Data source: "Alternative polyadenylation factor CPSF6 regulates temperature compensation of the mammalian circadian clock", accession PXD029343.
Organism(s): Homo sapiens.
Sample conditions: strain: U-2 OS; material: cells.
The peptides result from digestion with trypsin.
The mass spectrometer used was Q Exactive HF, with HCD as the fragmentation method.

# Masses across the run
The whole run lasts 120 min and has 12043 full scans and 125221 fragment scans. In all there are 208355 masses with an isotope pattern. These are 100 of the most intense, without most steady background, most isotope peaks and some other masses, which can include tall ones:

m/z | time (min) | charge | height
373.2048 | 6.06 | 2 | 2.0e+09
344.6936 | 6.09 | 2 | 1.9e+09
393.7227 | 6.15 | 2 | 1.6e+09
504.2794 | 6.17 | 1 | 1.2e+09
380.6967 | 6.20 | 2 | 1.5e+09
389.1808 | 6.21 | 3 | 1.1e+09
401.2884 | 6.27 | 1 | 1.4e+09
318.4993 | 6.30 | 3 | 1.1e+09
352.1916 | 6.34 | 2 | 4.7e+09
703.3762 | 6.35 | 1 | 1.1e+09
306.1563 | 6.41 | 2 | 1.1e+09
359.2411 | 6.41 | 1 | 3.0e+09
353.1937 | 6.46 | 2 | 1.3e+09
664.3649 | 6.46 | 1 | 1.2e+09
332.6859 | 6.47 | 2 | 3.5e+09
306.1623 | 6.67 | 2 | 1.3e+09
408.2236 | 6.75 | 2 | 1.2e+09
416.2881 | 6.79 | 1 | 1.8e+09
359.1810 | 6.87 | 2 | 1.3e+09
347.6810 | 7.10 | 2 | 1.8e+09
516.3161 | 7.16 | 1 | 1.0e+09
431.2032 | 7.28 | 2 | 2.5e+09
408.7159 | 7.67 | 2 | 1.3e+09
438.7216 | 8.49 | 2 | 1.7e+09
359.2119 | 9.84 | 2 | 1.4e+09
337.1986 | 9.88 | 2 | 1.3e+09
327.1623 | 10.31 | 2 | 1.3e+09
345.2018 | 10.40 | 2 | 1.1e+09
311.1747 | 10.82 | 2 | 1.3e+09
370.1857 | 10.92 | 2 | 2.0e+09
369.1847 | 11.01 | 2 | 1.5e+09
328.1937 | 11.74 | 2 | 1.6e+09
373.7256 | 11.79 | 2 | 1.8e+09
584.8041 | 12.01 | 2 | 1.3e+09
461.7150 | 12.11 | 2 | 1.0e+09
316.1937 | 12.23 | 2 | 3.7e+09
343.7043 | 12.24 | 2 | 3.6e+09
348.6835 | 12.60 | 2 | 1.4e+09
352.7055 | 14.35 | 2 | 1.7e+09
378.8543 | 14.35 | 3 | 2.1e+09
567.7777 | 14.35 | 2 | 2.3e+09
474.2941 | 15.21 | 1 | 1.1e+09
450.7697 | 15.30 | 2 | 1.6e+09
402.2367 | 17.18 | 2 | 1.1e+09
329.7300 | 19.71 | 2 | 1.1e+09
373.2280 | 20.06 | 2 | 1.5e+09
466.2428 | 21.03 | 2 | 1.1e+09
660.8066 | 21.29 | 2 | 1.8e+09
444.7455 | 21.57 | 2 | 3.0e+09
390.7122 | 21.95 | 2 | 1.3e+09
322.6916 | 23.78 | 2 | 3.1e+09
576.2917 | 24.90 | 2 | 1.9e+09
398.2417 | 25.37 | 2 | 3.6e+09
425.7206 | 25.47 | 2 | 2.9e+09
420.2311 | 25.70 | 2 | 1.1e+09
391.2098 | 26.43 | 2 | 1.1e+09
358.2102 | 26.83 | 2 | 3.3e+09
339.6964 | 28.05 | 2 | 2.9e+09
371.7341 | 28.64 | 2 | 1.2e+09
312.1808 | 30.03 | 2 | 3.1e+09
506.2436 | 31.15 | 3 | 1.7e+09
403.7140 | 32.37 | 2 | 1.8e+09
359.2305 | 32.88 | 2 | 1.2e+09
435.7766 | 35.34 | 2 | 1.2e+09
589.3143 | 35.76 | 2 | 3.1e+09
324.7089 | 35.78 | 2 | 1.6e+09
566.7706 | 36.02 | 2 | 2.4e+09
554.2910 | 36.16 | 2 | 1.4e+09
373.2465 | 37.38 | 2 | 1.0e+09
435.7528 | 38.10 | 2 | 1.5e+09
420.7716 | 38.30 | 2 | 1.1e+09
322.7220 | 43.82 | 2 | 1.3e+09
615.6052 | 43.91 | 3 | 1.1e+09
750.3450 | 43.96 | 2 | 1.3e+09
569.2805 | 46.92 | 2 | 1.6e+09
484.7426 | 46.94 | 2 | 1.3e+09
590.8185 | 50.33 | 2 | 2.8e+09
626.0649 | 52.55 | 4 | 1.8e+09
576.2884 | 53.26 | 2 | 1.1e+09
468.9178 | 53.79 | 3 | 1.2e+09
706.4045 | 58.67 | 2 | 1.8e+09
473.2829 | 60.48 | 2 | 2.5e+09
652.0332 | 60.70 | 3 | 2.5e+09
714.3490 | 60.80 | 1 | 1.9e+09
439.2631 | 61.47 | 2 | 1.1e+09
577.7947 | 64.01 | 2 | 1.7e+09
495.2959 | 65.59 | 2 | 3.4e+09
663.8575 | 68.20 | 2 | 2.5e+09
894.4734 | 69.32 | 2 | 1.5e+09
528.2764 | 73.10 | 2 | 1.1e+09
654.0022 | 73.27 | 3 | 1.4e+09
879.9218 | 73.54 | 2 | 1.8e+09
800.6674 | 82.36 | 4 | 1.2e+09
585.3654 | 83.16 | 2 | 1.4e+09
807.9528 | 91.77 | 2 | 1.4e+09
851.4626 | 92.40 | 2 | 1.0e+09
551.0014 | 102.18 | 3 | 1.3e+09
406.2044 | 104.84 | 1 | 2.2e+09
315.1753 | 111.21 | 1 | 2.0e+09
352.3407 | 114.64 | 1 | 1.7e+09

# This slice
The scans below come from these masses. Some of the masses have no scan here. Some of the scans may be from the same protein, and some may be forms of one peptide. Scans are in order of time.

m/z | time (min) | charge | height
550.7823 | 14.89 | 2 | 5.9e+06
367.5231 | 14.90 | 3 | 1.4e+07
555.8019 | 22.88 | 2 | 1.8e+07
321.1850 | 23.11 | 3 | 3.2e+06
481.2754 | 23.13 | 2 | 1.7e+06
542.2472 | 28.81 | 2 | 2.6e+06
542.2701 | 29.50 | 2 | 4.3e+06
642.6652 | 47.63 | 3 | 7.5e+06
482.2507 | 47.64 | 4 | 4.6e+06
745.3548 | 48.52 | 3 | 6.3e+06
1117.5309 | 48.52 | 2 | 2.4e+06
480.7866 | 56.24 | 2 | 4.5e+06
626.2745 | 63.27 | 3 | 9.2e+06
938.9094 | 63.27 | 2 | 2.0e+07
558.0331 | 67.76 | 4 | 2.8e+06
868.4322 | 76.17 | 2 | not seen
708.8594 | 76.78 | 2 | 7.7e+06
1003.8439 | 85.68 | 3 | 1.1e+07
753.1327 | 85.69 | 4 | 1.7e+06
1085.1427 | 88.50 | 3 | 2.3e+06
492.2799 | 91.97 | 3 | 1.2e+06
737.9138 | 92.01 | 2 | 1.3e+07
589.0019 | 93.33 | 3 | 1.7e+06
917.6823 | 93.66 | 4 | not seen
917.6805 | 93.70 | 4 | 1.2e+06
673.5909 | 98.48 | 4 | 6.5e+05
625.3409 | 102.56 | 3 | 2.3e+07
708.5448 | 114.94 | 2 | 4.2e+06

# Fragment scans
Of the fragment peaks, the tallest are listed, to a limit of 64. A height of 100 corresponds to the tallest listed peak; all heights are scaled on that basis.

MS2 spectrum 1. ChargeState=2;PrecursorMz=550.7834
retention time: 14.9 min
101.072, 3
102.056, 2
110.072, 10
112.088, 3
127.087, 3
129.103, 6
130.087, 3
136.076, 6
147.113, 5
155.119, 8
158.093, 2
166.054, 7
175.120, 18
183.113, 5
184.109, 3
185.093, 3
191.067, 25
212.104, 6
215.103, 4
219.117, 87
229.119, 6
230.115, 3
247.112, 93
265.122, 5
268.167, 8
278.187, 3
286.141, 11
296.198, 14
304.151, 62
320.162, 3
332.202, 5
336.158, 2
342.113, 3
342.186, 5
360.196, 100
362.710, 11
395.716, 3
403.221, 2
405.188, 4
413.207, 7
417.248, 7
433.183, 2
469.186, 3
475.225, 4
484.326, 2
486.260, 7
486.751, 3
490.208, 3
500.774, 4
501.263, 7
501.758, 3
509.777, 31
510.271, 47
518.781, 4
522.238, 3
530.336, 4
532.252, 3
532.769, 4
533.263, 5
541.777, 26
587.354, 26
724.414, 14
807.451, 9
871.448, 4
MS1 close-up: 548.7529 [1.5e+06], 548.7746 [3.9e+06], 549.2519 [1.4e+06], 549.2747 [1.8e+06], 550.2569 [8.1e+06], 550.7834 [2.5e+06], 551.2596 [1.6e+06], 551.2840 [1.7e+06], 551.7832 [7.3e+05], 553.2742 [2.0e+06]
Ion assignments: 101.072 a1; 102.056 imm(E); 110.072 imm(H); 112.088 imm(R-NH3); 158.093 y1-NH3; 175.120 y1; 212.104 b2-H2O; 230.115 b2; 362.710 y6^2; 417.248 y3; 486.751 y8^2; 518.781 precursor-CH4SO^2; 530.336 y4; 541.777 precursor-H2O^2; 587.354 y5; 724.414 y6; 807.451 y7-CH4SO; 871.448 y7
ID: QTM(+15.99)HGILER (prob. 99%)

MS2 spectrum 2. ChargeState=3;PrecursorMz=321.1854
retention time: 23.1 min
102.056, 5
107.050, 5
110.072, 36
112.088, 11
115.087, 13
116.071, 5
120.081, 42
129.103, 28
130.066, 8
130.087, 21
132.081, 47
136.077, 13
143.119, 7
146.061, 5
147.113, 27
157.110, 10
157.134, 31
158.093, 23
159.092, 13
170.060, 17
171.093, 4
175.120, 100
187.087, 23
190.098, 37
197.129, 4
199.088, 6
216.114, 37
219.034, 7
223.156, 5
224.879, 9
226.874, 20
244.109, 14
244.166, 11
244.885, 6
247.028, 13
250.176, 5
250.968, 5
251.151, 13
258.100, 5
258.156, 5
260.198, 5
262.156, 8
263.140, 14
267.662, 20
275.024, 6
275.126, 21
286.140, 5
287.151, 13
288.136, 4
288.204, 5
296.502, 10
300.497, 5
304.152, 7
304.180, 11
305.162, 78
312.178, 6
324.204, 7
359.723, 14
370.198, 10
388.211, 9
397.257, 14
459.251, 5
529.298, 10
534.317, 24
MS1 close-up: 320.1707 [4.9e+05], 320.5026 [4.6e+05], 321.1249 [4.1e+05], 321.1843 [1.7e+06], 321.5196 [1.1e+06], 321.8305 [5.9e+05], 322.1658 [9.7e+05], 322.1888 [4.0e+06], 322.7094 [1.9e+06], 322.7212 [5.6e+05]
Ion assignments: 110.072 imm(H); 129.103 y1-H2O; 130.087 y1-NH3; 147.113 y1; 159.092 imm(W); 216.114 a2; 244.109 b2; 260.198 y2; 267.662 y4^2; 287.151 a3; 324.204 y5^2; 359.723 y6^2; 388.211 int. LHH; 397.257 y3; 459.251 int. ALHH; 534.317 y4
ID: GWALHHLK (prob. 99%)

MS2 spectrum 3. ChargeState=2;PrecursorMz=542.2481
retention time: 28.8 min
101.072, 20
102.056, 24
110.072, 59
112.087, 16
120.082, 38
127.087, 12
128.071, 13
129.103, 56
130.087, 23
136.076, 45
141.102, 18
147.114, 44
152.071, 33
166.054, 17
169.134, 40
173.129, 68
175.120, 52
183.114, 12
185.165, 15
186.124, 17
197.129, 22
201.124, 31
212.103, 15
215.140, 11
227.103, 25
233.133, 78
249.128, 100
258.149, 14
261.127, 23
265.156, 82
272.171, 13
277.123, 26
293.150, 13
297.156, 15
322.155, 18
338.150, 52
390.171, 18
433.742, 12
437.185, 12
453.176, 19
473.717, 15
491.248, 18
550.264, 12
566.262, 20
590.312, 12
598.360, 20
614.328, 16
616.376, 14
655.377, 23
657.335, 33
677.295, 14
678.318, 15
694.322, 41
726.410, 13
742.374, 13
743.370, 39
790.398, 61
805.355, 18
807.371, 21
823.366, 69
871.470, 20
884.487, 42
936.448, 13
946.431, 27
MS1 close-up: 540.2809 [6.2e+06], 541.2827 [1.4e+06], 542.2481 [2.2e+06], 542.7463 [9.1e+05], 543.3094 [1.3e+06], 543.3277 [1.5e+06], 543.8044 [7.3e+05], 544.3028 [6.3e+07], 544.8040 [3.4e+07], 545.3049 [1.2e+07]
Ion assignments: 101.072 imm(Q); 102.056 imm(E); 112.087 imm(R-NH3); 175.120 y1; 197.129 b2-CH4SO; 233.133 a2; 261.127 b2; 338.150 y2; 390.171 b3; 453.176 y3; 566.262 y4; 677.295 y5-NH3; 694.322 y5; 805.355 y6-H2O; 823.366 y6; 936.448 y7
ID: M(+15.99)LEQLDM(+31.99)R (prob. 90%)

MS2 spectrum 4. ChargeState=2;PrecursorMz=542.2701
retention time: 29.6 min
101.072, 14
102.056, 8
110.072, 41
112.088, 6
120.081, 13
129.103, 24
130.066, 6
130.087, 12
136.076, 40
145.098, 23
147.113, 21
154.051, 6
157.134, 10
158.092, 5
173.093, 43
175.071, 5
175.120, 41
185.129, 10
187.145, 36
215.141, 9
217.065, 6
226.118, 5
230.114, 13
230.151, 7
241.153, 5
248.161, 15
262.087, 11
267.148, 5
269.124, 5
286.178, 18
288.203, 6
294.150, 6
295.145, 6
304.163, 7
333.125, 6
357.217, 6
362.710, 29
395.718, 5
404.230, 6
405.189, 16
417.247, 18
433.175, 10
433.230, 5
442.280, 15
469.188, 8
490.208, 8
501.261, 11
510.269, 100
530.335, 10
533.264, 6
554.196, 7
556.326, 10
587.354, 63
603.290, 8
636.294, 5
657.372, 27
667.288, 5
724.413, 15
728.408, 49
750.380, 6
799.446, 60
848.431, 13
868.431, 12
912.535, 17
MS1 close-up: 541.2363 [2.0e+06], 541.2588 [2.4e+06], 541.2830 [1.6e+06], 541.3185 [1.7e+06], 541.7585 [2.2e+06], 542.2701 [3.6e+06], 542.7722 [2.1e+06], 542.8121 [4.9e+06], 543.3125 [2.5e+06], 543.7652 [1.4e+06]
Against scan 1, the neutral mass is about 17.03 Da lighter. Shared peaks include that scan's y1, y3, y4, y5, y6 and y6^2.
Ion assignments: 101.072 imm(Q); 102.056 imm(E); 110.072 imm(H); 112.088 imm(R-NH3); 158.092 y1-NH3; 175.120 y1; 304.163 y2; 362.710 y6^2; 417.247 y3; 490.208 b5-CH4SO; 510.269 precursor-CH4SO^2; 530.335 y4; 533.264 precursor-H2O^2; 587.354 y5; 603.290 b6-CH4SO; 667.288 b6; 724.413 y6
ID: (-17.03)-QTM(+15.99)HGILER (prob. 99%)
Likely interfering peptide: TALAATNPAVR/2 at m/z 542.81, with 173.093 b2; 286.178 b3; 357.217 b4; 442.280 y4; 556.326 y5; 657.372 y6; 728.408 y7; 799.446 y8; 912.535 y9

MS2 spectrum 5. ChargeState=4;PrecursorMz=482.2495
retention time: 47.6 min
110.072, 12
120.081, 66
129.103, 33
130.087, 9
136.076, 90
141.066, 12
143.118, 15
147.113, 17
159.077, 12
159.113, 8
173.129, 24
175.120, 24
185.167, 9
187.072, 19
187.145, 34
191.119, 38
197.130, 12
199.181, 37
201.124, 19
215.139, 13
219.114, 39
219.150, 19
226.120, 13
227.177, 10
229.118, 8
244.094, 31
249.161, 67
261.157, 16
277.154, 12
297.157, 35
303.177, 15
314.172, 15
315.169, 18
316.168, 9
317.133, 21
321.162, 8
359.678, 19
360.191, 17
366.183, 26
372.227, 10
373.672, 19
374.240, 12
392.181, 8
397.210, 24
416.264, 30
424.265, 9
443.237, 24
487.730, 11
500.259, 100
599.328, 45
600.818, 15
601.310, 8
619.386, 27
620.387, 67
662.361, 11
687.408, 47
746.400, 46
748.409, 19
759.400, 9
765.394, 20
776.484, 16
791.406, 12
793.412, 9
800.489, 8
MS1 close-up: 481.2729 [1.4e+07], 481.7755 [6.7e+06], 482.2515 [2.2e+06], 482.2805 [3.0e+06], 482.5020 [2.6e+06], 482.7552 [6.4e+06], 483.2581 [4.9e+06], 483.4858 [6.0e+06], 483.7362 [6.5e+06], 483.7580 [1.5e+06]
Ion assignments: 110.072 imm(H); 136.076 imm(Y); 175.120 y1; 199.181 a2; 227.177 b2; 303.177 y2; 416.264 y3; 600.818 b10^2; 662.361 y5-CH4SO; 791.406 y6-CH4SO
ID: LLPHM(+15.99)HNIVEYM(+15.99)LQR (prob. 90%)

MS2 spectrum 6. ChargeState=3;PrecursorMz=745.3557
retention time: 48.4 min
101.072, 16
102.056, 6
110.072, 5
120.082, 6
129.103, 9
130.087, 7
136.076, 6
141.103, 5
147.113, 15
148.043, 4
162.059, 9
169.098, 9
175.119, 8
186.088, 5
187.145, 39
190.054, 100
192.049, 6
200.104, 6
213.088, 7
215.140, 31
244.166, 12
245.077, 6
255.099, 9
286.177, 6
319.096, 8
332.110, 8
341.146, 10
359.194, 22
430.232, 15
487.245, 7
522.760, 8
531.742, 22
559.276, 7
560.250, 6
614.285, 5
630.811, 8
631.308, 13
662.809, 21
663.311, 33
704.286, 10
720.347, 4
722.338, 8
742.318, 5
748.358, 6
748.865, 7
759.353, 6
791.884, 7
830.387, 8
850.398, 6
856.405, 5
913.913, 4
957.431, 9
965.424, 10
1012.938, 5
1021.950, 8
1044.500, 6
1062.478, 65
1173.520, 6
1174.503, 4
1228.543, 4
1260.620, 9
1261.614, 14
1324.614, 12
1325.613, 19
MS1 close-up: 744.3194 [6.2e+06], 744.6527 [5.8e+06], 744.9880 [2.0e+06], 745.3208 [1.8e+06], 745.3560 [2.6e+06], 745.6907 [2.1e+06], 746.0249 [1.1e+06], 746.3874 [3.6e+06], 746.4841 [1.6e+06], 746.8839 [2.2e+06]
Ion assignments: 101.072 imm(Q); 102.056 imm(E); 129.103 y1-H2O; 130.087 y1-NH3; 136.076 imm(Y); 147.113 y1; 187.145 a2; 215.140 b2; 286.177 b3; 341.146 int. QPD; 359.194 y3; 430.232 y4; 531.742 y9^2; 559.276 y5; 704.286 int. PDQYEA; 722.338 y6; 850.398 y7; 965.424 y8; 1062.478 y9; 1173.520 y10-NH3
ID: TLAQAM(+15.99)LNNAQPDQYEAPDK (prob. 99%)

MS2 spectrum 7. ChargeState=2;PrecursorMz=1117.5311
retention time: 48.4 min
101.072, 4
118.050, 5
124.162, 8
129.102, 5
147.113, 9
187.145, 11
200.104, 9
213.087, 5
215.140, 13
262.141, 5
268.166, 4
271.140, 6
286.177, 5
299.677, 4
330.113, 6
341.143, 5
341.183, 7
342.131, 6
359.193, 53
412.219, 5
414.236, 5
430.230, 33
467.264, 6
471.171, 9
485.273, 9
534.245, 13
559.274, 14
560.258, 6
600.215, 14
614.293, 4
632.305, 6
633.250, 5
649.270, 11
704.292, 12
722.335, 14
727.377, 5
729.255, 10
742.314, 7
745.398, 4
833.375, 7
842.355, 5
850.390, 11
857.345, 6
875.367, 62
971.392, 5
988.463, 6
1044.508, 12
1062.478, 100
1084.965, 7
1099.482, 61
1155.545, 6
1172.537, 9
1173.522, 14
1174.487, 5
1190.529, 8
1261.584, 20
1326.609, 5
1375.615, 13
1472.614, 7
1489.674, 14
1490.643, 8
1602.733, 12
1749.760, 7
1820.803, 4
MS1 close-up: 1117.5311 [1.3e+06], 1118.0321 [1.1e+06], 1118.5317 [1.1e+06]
The same neutral mass as scan 6, in a different charge state and at about the same time. Shared peaks include that scan's b3, y1, y3, y4, y5, y6, y7 and y9.
Ion assignments: 101.072 imm(Q); 129.102 y1-H2O; 147.113 y1; 187.145 a2; 200.104 int. AQ; 213.087 int. PD; 215.140 b2; 262.141 y2; 268.166 b3-H2O; 271.140 int. AQA; 286.177 b3; 341.183 y3-H2O; 359.193 y3; 412.219 y4-H2O; 414.236 b4; 430.230 y4; 467.264 b5-H2O; 485.273 b5; 559.274 y5; 614.293 b6-H2O; 632.305 b6; 633.250 int. PDQYE; 704.292 int. PDQYEA; 722.335 y6; 727.377 b7-H2O; 745.398 b7; 833.375 y7-NH3; 850.390 y7; 1044.508 b10; 1062.478 y9; 1155.545 b11-NH3; 1172.537 y10-H2O; 1173.522 y10-NH3; 1190.529 y10; 1261.584 y11; 1375.615 y12; 1472.614 y13-NH3; 1489.674 y13; 1602.733 y14; 1749.760 y15; 1820.803 y16
ID: TLAQAM(+15.99)LNNAQPDQYEAPDK (prob. 99%)

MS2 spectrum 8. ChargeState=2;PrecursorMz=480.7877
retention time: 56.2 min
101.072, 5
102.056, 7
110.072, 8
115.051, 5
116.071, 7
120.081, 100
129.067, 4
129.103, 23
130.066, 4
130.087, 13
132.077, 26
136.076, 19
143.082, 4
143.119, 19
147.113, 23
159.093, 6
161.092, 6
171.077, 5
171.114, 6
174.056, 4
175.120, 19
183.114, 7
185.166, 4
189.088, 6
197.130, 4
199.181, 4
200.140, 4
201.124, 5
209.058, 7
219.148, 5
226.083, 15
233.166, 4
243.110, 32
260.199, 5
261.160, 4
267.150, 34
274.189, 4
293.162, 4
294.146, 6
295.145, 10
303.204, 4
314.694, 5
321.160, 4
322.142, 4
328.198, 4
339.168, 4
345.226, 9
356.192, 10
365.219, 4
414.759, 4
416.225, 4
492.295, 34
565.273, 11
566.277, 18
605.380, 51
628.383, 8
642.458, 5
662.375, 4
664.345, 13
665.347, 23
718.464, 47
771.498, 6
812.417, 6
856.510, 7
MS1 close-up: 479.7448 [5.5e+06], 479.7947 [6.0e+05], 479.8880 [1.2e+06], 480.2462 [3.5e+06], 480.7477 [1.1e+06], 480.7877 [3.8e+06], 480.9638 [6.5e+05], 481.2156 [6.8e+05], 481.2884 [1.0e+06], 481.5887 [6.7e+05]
Ion assignments: 101.072 imm(Q); 120.081 imm(F); 143.119 int. AV-CO; 171.114 int. AV; 175.120 y1; 226.083 b2-NH3; 233.166 int. IF-CO; 243.110 b2; 261.160 int. IF; 274.189 y2; 328.198 a3; 339.168 b3-NH3; 345.226 y3; 356.192 b3; 492.295 y4; 605.380 y5; 718.464 y6
ID: NQIIFAVR (prob. 99%)

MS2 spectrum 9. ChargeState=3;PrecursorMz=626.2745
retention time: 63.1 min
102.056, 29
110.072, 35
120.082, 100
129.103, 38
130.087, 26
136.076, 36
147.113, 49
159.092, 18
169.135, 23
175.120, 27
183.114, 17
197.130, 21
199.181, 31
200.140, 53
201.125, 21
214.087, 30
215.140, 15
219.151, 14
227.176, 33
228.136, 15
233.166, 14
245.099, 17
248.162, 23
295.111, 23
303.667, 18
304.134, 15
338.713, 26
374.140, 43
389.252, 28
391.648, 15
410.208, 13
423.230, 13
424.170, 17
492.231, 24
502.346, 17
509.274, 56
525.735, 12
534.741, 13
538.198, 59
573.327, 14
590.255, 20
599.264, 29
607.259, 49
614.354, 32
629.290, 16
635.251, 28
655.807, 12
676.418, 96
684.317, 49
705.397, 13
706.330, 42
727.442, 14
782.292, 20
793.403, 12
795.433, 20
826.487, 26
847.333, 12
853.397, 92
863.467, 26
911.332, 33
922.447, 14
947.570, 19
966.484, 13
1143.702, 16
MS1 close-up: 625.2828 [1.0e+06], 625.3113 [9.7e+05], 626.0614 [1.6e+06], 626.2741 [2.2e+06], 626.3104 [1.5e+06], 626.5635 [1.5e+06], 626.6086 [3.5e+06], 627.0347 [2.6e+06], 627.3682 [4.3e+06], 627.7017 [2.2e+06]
Ion assignments: 102.056 imm(E); 120.082 imm(F); 129.103 y1-H2O; 130.087 y1-NH3; 147.113 y1; 248.162 y2; 295.111 b2; 304.134 y5^2; 374.140 int. PM(+15.99)E; 492.231 y4; 538.198 b4; 607.259 y5; 635.251 b5; 706.330 y6; 782.292 b6; 847.333 b7-CH4SO; 853.397 y7; 911.332 b7; 966.484 y8
ID: FM(+15.99)QDPM(+15.99)EIFVDDETK (prob. 99%)

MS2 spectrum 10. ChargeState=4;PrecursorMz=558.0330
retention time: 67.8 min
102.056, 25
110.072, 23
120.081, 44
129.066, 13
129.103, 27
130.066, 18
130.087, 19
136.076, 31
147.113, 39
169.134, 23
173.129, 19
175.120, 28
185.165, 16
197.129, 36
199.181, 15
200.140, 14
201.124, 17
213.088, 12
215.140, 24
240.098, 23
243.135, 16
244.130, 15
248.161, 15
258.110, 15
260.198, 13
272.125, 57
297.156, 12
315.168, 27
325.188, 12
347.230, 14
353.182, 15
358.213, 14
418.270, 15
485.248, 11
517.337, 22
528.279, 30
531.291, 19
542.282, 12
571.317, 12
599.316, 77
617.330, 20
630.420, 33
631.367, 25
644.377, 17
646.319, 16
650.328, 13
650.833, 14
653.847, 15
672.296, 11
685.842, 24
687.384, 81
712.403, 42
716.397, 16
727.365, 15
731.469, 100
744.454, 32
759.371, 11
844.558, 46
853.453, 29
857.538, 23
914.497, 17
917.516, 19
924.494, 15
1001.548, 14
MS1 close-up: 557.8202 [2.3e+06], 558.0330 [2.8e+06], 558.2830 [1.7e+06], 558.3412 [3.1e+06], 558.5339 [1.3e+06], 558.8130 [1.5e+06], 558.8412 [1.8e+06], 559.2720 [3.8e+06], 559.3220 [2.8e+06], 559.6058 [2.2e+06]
Ion assignments: 102.056 imm(E); 110.072 imm(H); 175.120 y1; 528.279 b4; 599.316 b5; 617.330 y5; 650.328 y11^2; 650.833 y11^2 isotope; 653.847 y12-CH4SO^2; 685.842 y12^2; 712.403 b6; 716.397 y6; 727.365 y13-CH4SO^2; 759.371 y13^2; 853.453 y7; 924.494 y8
ID: RLEEALM(+15.99)ADM(+15.99)LAHVEELAR (prob. 99%)
Likely interfering peptide: GDVLTIVAVTK/2 at m/z 558.34, with 147.113 y1; 248.161 y2; 272.125 b3; 347.230 y3; 418.270 y4; 517.337 y5; 630.420 y6; 731.469 y7; 844.558 y8

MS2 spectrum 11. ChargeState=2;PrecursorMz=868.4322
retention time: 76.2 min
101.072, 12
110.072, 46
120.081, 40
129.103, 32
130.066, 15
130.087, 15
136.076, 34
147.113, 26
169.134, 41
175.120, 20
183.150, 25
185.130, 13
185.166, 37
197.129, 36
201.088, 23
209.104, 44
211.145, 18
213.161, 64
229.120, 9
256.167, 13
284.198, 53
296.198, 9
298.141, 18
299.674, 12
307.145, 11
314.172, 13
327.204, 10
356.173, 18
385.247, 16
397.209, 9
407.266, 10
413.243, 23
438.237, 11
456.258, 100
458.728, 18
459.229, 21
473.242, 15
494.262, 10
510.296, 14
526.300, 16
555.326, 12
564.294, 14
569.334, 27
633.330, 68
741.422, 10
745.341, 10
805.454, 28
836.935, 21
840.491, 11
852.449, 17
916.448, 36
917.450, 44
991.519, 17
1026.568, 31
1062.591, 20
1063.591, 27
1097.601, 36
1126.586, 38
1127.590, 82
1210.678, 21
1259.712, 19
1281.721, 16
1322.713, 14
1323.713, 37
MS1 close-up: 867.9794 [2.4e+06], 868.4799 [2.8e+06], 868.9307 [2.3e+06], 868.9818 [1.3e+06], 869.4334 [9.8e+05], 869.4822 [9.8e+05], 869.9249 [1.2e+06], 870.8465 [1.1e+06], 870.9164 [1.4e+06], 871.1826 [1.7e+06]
Ion assignments: 101.072 imm(Q); 110.072 imm(H); 120.081 imm(F); 129.103 y1-H2O; 130.087 y1-NH3; 147.113 y1; 209.104 b2; 356.173 b3; 407.266 y3; 745.341 b6; 991.519 y9
ID: AHFQNFPN(+0.98)GVTDFIK (prob. 40%)

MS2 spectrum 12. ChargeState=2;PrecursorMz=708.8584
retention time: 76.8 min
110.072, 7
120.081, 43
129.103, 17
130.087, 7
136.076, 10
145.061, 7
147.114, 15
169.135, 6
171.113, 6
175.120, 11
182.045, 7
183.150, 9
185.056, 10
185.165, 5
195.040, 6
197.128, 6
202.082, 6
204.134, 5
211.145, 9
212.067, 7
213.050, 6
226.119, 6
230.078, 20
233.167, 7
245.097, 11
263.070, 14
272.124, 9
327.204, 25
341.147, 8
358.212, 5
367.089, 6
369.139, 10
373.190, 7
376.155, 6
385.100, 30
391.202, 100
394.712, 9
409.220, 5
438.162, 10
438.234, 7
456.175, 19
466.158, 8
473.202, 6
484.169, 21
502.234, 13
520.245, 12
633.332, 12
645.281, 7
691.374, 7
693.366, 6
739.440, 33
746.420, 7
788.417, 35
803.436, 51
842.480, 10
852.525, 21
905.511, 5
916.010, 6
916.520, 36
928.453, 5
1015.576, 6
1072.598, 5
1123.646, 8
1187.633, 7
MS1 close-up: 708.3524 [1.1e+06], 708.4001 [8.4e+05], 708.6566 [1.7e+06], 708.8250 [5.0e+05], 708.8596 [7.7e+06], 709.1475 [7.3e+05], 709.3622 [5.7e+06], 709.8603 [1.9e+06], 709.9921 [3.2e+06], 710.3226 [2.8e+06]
Ion assignments: 129.103 y1-H2O; 130.087 y1-NH3; 147.114 y1; 171.113 int. IG; 202.082 a2; 212.067 b2-H2O; 213.050 b2-NH3; 230.078 b2; 245.097 int. PM(+15.99); 272.124 int. N(+0.98)GV; 327.204 y3-CH4SO; 373.190 y3-H2O; 385.100 b4-NH3; 391.202 y3; 484.169 b5-NH3; 502.234 y4-H2O; 520.245 y4; 633.332 y5; 739.440 y7-CH4SO; 746.420 y6; 803.436 y7; 852.525 y8-CH4SO; 916.520 y8; 1123.646 y11-CH4SO; 1187.633 y11
ID: DNN(+0.98)GVIGLLEPM(+15.99)K (prob. 95%)

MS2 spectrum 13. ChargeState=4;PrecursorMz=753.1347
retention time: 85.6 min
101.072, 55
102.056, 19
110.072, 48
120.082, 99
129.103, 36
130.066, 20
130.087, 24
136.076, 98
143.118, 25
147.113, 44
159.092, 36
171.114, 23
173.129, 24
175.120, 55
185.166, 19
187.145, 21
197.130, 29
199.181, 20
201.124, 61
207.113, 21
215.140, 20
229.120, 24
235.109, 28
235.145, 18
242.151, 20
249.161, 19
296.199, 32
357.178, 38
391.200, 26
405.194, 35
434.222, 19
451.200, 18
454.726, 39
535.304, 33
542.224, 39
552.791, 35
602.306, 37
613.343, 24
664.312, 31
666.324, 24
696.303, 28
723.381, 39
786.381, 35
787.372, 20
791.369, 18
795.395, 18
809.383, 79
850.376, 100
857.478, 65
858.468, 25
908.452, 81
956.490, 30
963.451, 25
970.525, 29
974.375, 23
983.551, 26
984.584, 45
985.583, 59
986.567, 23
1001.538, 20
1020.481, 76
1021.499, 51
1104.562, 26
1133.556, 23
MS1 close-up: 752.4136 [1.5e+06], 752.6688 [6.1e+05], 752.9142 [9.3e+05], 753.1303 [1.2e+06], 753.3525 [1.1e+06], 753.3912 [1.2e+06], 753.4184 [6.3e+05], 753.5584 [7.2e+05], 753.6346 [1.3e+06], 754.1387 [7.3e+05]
Ion assignments: 101.072 imm(Q); 102.056 imm(E); 110.072 imm(H); 175.120 y1; 357.178 int. GLGE; 405.194 b8^2; 451.200 y3; 454.726 b9^2; 542.224 b5; 552.791 b11-H2O^2; 664.312 y5; 696.303 b7; 786.381 y15-H2O^2; 791.369 b8-H2O; 795.395 y15^2; 809.383 b8; 850.376 y7; 908.452 b9; 956.490 y9-CH4SO; 963.451 y8; 1020.481 y9
ID: SHSTEPGLVLTLGQGDVGQLGLGENVM(+15.99)ER (prob. 90%)

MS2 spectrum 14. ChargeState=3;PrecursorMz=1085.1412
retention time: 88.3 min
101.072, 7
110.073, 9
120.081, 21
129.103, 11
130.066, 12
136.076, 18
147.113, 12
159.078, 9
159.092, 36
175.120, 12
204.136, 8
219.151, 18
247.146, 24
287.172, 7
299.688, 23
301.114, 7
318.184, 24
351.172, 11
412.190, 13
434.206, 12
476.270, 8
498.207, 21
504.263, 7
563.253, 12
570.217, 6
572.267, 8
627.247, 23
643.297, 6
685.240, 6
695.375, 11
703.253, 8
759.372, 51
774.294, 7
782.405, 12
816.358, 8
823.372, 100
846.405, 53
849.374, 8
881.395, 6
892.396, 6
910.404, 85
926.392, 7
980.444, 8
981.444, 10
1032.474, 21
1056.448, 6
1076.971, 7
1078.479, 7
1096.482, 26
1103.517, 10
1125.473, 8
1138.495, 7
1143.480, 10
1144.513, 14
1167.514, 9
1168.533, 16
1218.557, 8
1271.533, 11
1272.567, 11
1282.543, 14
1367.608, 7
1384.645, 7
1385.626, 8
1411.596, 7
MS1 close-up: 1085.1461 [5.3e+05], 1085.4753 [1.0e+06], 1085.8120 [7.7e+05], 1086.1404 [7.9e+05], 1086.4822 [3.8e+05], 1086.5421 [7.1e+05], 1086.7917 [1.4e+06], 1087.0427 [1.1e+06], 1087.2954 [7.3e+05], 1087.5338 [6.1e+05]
Ion assignments: 101.072 imm(Q); 120.081 imm(F); 129.103 y1-H2O; 136.076 imm(Y); 147.113 y1; 159.078 int. GT; 159.092 imm(W); 204.136 y2; 219.151 a2; 247.146 b2; 301.114 int. GQD; 318.184 b3; 412.190 y7^2; 476.270 a4; 498.207 y4; 504.263 b4; 627.247 y5; 823.372 y7; 892.396 y8-H2O; 910.404 y8; 926.392 y17-H2O^2; 980.444 b9; 981.444 b9 isotope; 1078.479 y9-H2O; 1096.482 y9; 1125.473 b10-H2O; 1143.480 b10; 1167.514 y10; 1271.533 b11; 1282.543 y11; 1367.608 b12-NH3; 1384.645 b12; 1411.596 y12
ID: VFAWGM(+15.99)GTNYQLGTGQDEDAWSPVEM(+31.99)MGK (prob. 50%) or VFAWGM(+15.99)GTNYQLGTGQDEDAWSPVEMM(+31.99)GK (prob. 40%)
Same sequence; the site is what is uncertain.

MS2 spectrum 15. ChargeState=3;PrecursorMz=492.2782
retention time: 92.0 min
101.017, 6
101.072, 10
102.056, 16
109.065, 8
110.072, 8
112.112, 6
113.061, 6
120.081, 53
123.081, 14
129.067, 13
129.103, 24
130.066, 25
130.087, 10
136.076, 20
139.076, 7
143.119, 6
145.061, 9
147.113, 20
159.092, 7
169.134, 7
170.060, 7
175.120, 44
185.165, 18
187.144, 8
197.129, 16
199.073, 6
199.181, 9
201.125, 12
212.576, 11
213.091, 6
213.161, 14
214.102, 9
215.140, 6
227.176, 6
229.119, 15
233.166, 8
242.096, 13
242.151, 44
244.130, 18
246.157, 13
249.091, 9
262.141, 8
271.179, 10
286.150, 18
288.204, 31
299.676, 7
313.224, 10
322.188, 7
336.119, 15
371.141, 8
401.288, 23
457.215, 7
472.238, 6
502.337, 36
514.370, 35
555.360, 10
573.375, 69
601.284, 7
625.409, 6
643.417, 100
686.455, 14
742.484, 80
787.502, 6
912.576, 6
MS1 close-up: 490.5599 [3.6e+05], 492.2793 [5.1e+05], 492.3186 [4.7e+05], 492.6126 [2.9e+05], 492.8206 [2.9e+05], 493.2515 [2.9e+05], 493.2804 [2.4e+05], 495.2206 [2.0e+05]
Ion assignments: 102.056 imm(E); 145.061 b2; 175.120 y1; 244.130 b3; 271.179 y2-NH3; 288.204 y2; 401.288 y3; 472.238 b5; 502.337 y4; 555.360 y5-H2O; 573.375 y5; 601.284 b6; 686.455 y6; 787.502 y7
ID: SGVLDESTIATILR (prob. 99%)

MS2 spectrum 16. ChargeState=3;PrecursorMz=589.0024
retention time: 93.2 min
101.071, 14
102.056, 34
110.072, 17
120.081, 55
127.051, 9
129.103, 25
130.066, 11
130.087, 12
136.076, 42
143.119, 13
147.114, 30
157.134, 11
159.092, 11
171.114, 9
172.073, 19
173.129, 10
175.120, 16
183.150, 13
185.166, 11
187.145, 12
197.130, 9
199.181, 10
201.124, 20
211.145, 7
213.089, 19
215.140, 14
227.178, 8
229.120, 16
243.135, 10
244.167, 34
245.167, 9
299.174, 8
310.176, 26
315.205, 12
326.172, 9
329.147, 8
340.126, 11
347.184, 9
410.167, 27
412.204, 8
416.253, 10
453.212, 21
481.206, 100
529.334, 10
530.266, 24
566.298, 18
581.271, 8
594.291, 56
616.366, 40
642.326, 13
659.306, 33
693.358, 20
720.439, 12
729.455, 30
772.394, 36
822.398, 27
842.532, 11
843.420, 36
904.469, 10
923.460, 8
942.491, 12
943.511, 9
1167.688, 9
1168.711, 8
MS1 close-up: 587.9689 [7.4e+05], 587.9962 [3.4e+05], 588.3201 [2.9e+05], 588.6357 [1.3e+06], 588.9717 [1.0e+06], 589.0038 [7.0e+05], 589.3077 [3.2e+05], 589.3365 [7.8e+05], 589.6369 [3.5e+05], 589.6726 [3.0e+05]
Ion assignments: 101.071 imm(Q); 129.103 y1-H2O; 130.087 y1-NH3; 147.114 y1; 172.073 b2; 244.167 y2; 299.174 int. GIQ; 315.205 y3; 326.172 int. PDL; 340.126 b5-NH3; 416.253 y4; 453.212 b6-NH3; 529.334 y5; 581.271 b7-NH3; 616.366 y6; 729.455 y7; 842.532 y8; 923.460 b10
ID: GNAGGIQPDLLISLTAPK (prob. 99%)

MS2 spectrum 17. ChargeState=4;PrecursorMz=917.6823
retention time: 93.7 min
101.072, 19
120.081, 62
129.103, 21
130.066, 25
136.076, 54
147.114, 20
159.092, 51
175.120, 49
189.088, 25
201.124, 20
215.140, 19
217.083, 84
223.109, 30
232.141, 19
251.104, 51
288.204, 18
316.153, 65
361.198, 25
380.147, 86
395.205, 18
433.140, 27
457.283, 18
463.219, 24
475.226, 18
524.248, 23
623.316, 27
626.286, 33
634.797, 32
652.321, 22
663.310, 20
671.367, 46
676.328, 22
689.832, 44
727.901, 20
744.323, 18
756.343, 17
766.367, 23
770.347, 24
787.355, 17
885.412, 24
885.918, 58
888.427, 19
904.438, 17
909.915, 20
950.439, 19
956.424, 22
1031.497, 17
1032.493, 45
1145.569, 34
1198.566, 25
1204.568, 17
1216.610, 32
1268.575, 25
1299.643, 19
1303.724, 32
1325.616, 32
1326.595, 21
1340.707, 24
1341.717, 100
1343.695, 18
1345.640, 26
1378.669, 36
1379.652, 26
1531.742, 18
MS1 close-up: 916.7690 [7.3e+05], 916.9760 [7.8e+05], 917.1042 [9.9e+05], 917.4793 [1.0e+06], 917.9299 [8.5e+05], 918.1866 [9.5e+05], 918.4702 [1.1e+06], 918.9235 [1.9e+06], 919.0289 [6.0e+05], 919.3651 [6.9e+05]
Ion assignments: 120.081 imm(F); 136.076 imm(Y); 159.092 imm(W); 175.120 y1; 189.088 a2; 217.083 b2; 232.141 y2; 316.153 b3; 395.205 y3; 463.219 b4; 524.248 y4; 623.316 y5; 626.286 b5; 634.797 y10^2; 663.310 y11^2; 756.343 y12^2; 770.347 y6; 956.424 y7; 1268.575 y10; 1325.616 y11; 1345.640 b12
ID: SEVFYPGETVVHGPGEATAVEWGPNTWM(+15.99)VEYGR (prob. 90%)

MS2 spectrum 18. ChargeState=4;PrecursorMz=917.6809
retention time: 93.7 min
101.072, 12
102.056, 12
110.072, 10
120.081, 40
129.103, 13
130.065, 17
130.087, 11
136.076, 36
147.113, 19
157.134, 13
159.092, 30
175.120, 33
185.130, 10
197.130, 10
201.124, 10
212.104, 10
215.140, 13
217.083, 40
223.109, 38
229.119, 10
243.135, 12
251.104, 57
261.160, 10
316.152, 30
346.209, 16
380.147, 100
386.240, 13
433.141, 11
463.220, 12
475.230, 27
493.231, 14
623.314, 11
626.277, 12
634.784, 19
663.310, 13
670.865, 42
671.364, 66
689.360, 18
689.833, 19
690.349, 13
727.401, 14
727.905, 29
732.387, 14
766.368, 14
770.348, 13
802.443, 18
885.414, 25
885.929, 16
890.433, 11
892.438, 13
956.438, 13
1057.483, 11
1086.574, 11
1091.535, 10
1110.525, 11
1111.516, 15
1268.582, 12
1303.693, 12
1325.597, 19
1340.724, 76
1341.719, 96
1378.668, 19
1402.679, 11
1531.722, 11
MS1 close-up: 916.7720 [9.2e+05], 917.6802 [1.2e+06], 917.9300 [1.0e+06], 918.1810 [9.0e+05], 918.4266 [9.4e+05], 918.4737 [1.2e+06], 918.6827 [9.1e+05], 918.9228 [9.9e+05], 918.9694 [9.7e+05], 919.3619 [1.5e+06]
Same precursor as scan 17 and at about the same time. Recurring here: scan 17's y1, y5, y6, y7, y10, y10^2, y11 and y11^2.
Ion assignments: 102.056 imm(E); 110.072 imm(H); 120.081 imm(F); 136.076 imm(Y); 159.092 imm(W); 175.120 y1; 212.104 int. GPG; 217.083 b2; 316.152 b3; 463.220 b4; 623.314 y5; 626.277 b5; 634.784 y10^2; 663.310 y11^2; 770.348 y6; 892.438 y7-CH4SO; 956.438 y7; 1057.483 y8; 1268.582 y10; 1325.597 y11; 1402.679 b13
ID: SEVFYPGETVVHGPGEATAVEWGPNTWM(+15.99)VEYGR (prob. 90%)

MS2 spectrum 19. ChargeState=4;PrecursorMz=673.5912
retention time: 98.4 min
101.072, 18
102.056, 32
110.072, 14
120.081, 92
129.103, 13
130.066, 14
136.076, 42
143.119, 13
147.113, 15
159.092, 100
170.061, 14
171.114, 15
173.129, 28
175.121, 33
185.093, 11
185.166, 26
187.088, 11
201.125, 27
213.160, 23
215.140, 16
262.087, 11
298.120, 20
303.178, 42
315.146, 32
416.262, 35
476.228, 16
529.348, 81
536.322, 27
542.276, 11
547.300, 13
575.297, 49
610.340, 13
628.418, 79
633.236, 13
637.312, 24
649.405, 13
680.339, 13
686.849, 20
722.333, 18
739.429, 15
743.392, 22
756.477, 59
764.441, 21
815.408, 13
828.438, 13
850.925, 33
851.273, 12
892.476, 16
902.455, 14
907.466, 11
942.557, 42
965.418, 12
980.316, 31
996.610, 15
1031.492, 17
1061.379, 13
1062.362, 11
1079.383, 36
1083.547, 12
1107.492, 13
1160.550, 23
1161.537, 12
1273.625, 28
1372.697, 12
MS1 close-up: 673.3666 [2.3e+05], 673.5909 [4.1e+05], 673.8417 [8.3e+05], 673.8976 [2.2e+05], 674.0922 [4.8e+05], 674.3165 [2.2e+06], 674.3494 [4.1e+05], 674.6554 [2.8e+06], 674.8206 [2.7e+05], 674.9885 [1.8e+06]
Ion assignments: 101.072 imm(Q); 102.056 imm(E); 110.072 imm(H); 120.081 imm(F); 136.076 imm(Y); 175.121 y1; 303.178 y2; 476.228 b4; 547.300 a5; 575.297 b5; 610.340 y5; 637.312 y10^2; 686.849 y11^2; 722.333 b6; 743.392 y12^2; 828.438 y14^2; 892.476 y16^2; 902.455 y7; 965.418 b9; 1031.492 y8; 1107.492 b11; 1160.550 y9; 1273.625 y10; 1372.697 y11
ID: RDGFVM(+15.99)GEGAAVLVLEEYEHAVQR (prob. 99%)

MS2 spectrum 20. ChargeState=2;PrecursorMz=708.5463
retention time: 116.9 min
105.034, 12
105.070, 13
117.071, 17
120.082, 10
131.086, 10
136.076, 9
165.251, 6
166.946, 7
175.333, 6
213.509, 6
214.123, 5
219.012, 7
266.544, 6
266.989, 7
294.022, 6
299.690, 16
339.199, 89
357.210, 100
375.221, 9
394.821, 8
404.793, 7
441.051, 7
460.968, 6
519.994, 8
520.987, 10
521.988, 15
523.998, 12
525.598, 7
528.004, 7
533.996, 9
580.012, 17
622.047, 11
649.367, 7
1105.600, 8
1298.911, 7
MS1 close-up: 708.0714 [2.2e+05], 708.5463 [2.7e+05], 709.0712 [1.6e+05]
Ion assignments: none made
ID: no peptide assigned

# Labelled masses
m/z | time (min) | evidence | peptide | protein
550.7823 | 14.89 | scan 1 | QTM(+15.99)HGILER | TIGAR
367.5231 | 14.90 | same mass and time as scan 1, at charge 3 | QTM(+15.99)HGILER | TIGAR
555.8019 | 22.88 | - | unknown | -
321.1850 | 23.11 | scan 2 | GWALHHLK | CRELD1
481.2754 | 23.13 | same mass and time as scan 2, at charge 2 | GWALHHLK | CRELD1
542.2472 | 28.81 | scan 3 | M(+15.99)LEQLDM(+31.99)R | DDX39B (or a close relative)
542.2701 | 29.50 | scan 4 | (-17.03)-QTM(+15.99)HGILER | TIGAR
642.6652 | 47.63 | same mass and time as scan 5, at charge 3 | LLPHM(+15.99)HNIVEYM(+15.99)LQR | TNPO1
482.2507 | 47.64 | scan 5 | LLPHM(+15.99)HNIVEYM(+15.99)LQR | TNPO1
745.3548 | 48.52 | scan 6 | TLAQAM(+15.99)LNNAQPDQYEAPDK | TNPO1
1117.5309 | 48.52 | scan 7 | TLAQAM(+15.99)LNNAQPDQYEAPDK | TNPO1
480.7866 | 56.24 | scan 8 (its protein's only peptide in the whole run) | NQIIFAVR | MOCS2 (rests on one peptide)
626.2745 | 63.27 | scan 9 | FM(+15.99)QDPM(+15.99)EIFVDDETK | DDX39B
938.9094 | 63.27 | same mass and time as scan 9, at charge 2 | FM(+15.99)QDPM(+15.99)EIFVDDETK | DDX39B
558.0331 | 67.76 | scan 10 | RLEEALM(+15.99)ADM(+15.99)LAHVEELAR | MBD3
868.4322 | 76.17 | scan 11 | AHFQNFPN(+0.98)GVTDFIK (only a guess) | TNPO1, if the peptide is right
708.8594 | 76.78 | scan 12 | DNN(+0.98)GVIGLLEPM(+15.99)K | RCC1
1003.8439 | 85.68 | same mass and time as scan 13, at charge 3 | SHSTEPGLVLTLGQGDVGQLGLGENVM(+15.99)ER | RCC1
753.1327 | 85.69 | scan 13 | SHSTEPGLVLTLGQGDVGQLGLGENVM(+15.99)ER | RCC1
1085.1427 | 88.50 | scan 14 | VFAWGM(+15.99)GTNYQLGTGQDEDAWSPVEM(+31.99)MGK (site uncertain) | RCC1
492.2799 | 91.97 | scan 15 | SGVLDESTIATILR | OXSR1
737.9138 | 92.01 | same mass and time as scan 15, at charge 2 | SGVLDESTIATILR | OXSR1
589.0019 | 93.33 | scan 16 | GNAGGIQPDLLISLTAPK | NAXE
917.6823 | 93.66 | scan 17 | SEVFYPGETVVHGPGEATAVEWGPNTWM(+15.99)VEYGR | SIGMAR1
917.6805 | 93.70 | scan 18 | SEVFYPGETVVHGPGEATAVEWGPNTWM(+15.99)VEYGR | SIGMAR1
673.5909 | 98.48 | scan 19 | RDGFVM(+15.99)GEGAAVLVLEEYEHAVQR | OXSM
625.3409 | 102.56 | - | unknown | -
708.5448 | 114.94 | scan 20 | unknown | -

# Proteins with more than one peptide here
- Scans 3 and 9: 2 peptides of Spliceosome RNA helicase DDX39B (DDX39B, Q13838). These scans cover residues 201-208 and 242-256 of its 428 residues. 1 of the peptides could also come from a close relative.
- Scans 5, 6 and 7: 2 peptides of Transportin-1 (TNPO1, Q92973). These scans cover residues 258-272 and 627-646 of its 898 residues. Scan 11 may belong here too.
- Scans 12, 13 and 14: 3 peptides of Regulator of chromosome condensation (RCC1, P18754). These scans cover residues 29-57, 148-160 and 366-394 of its 421 residues.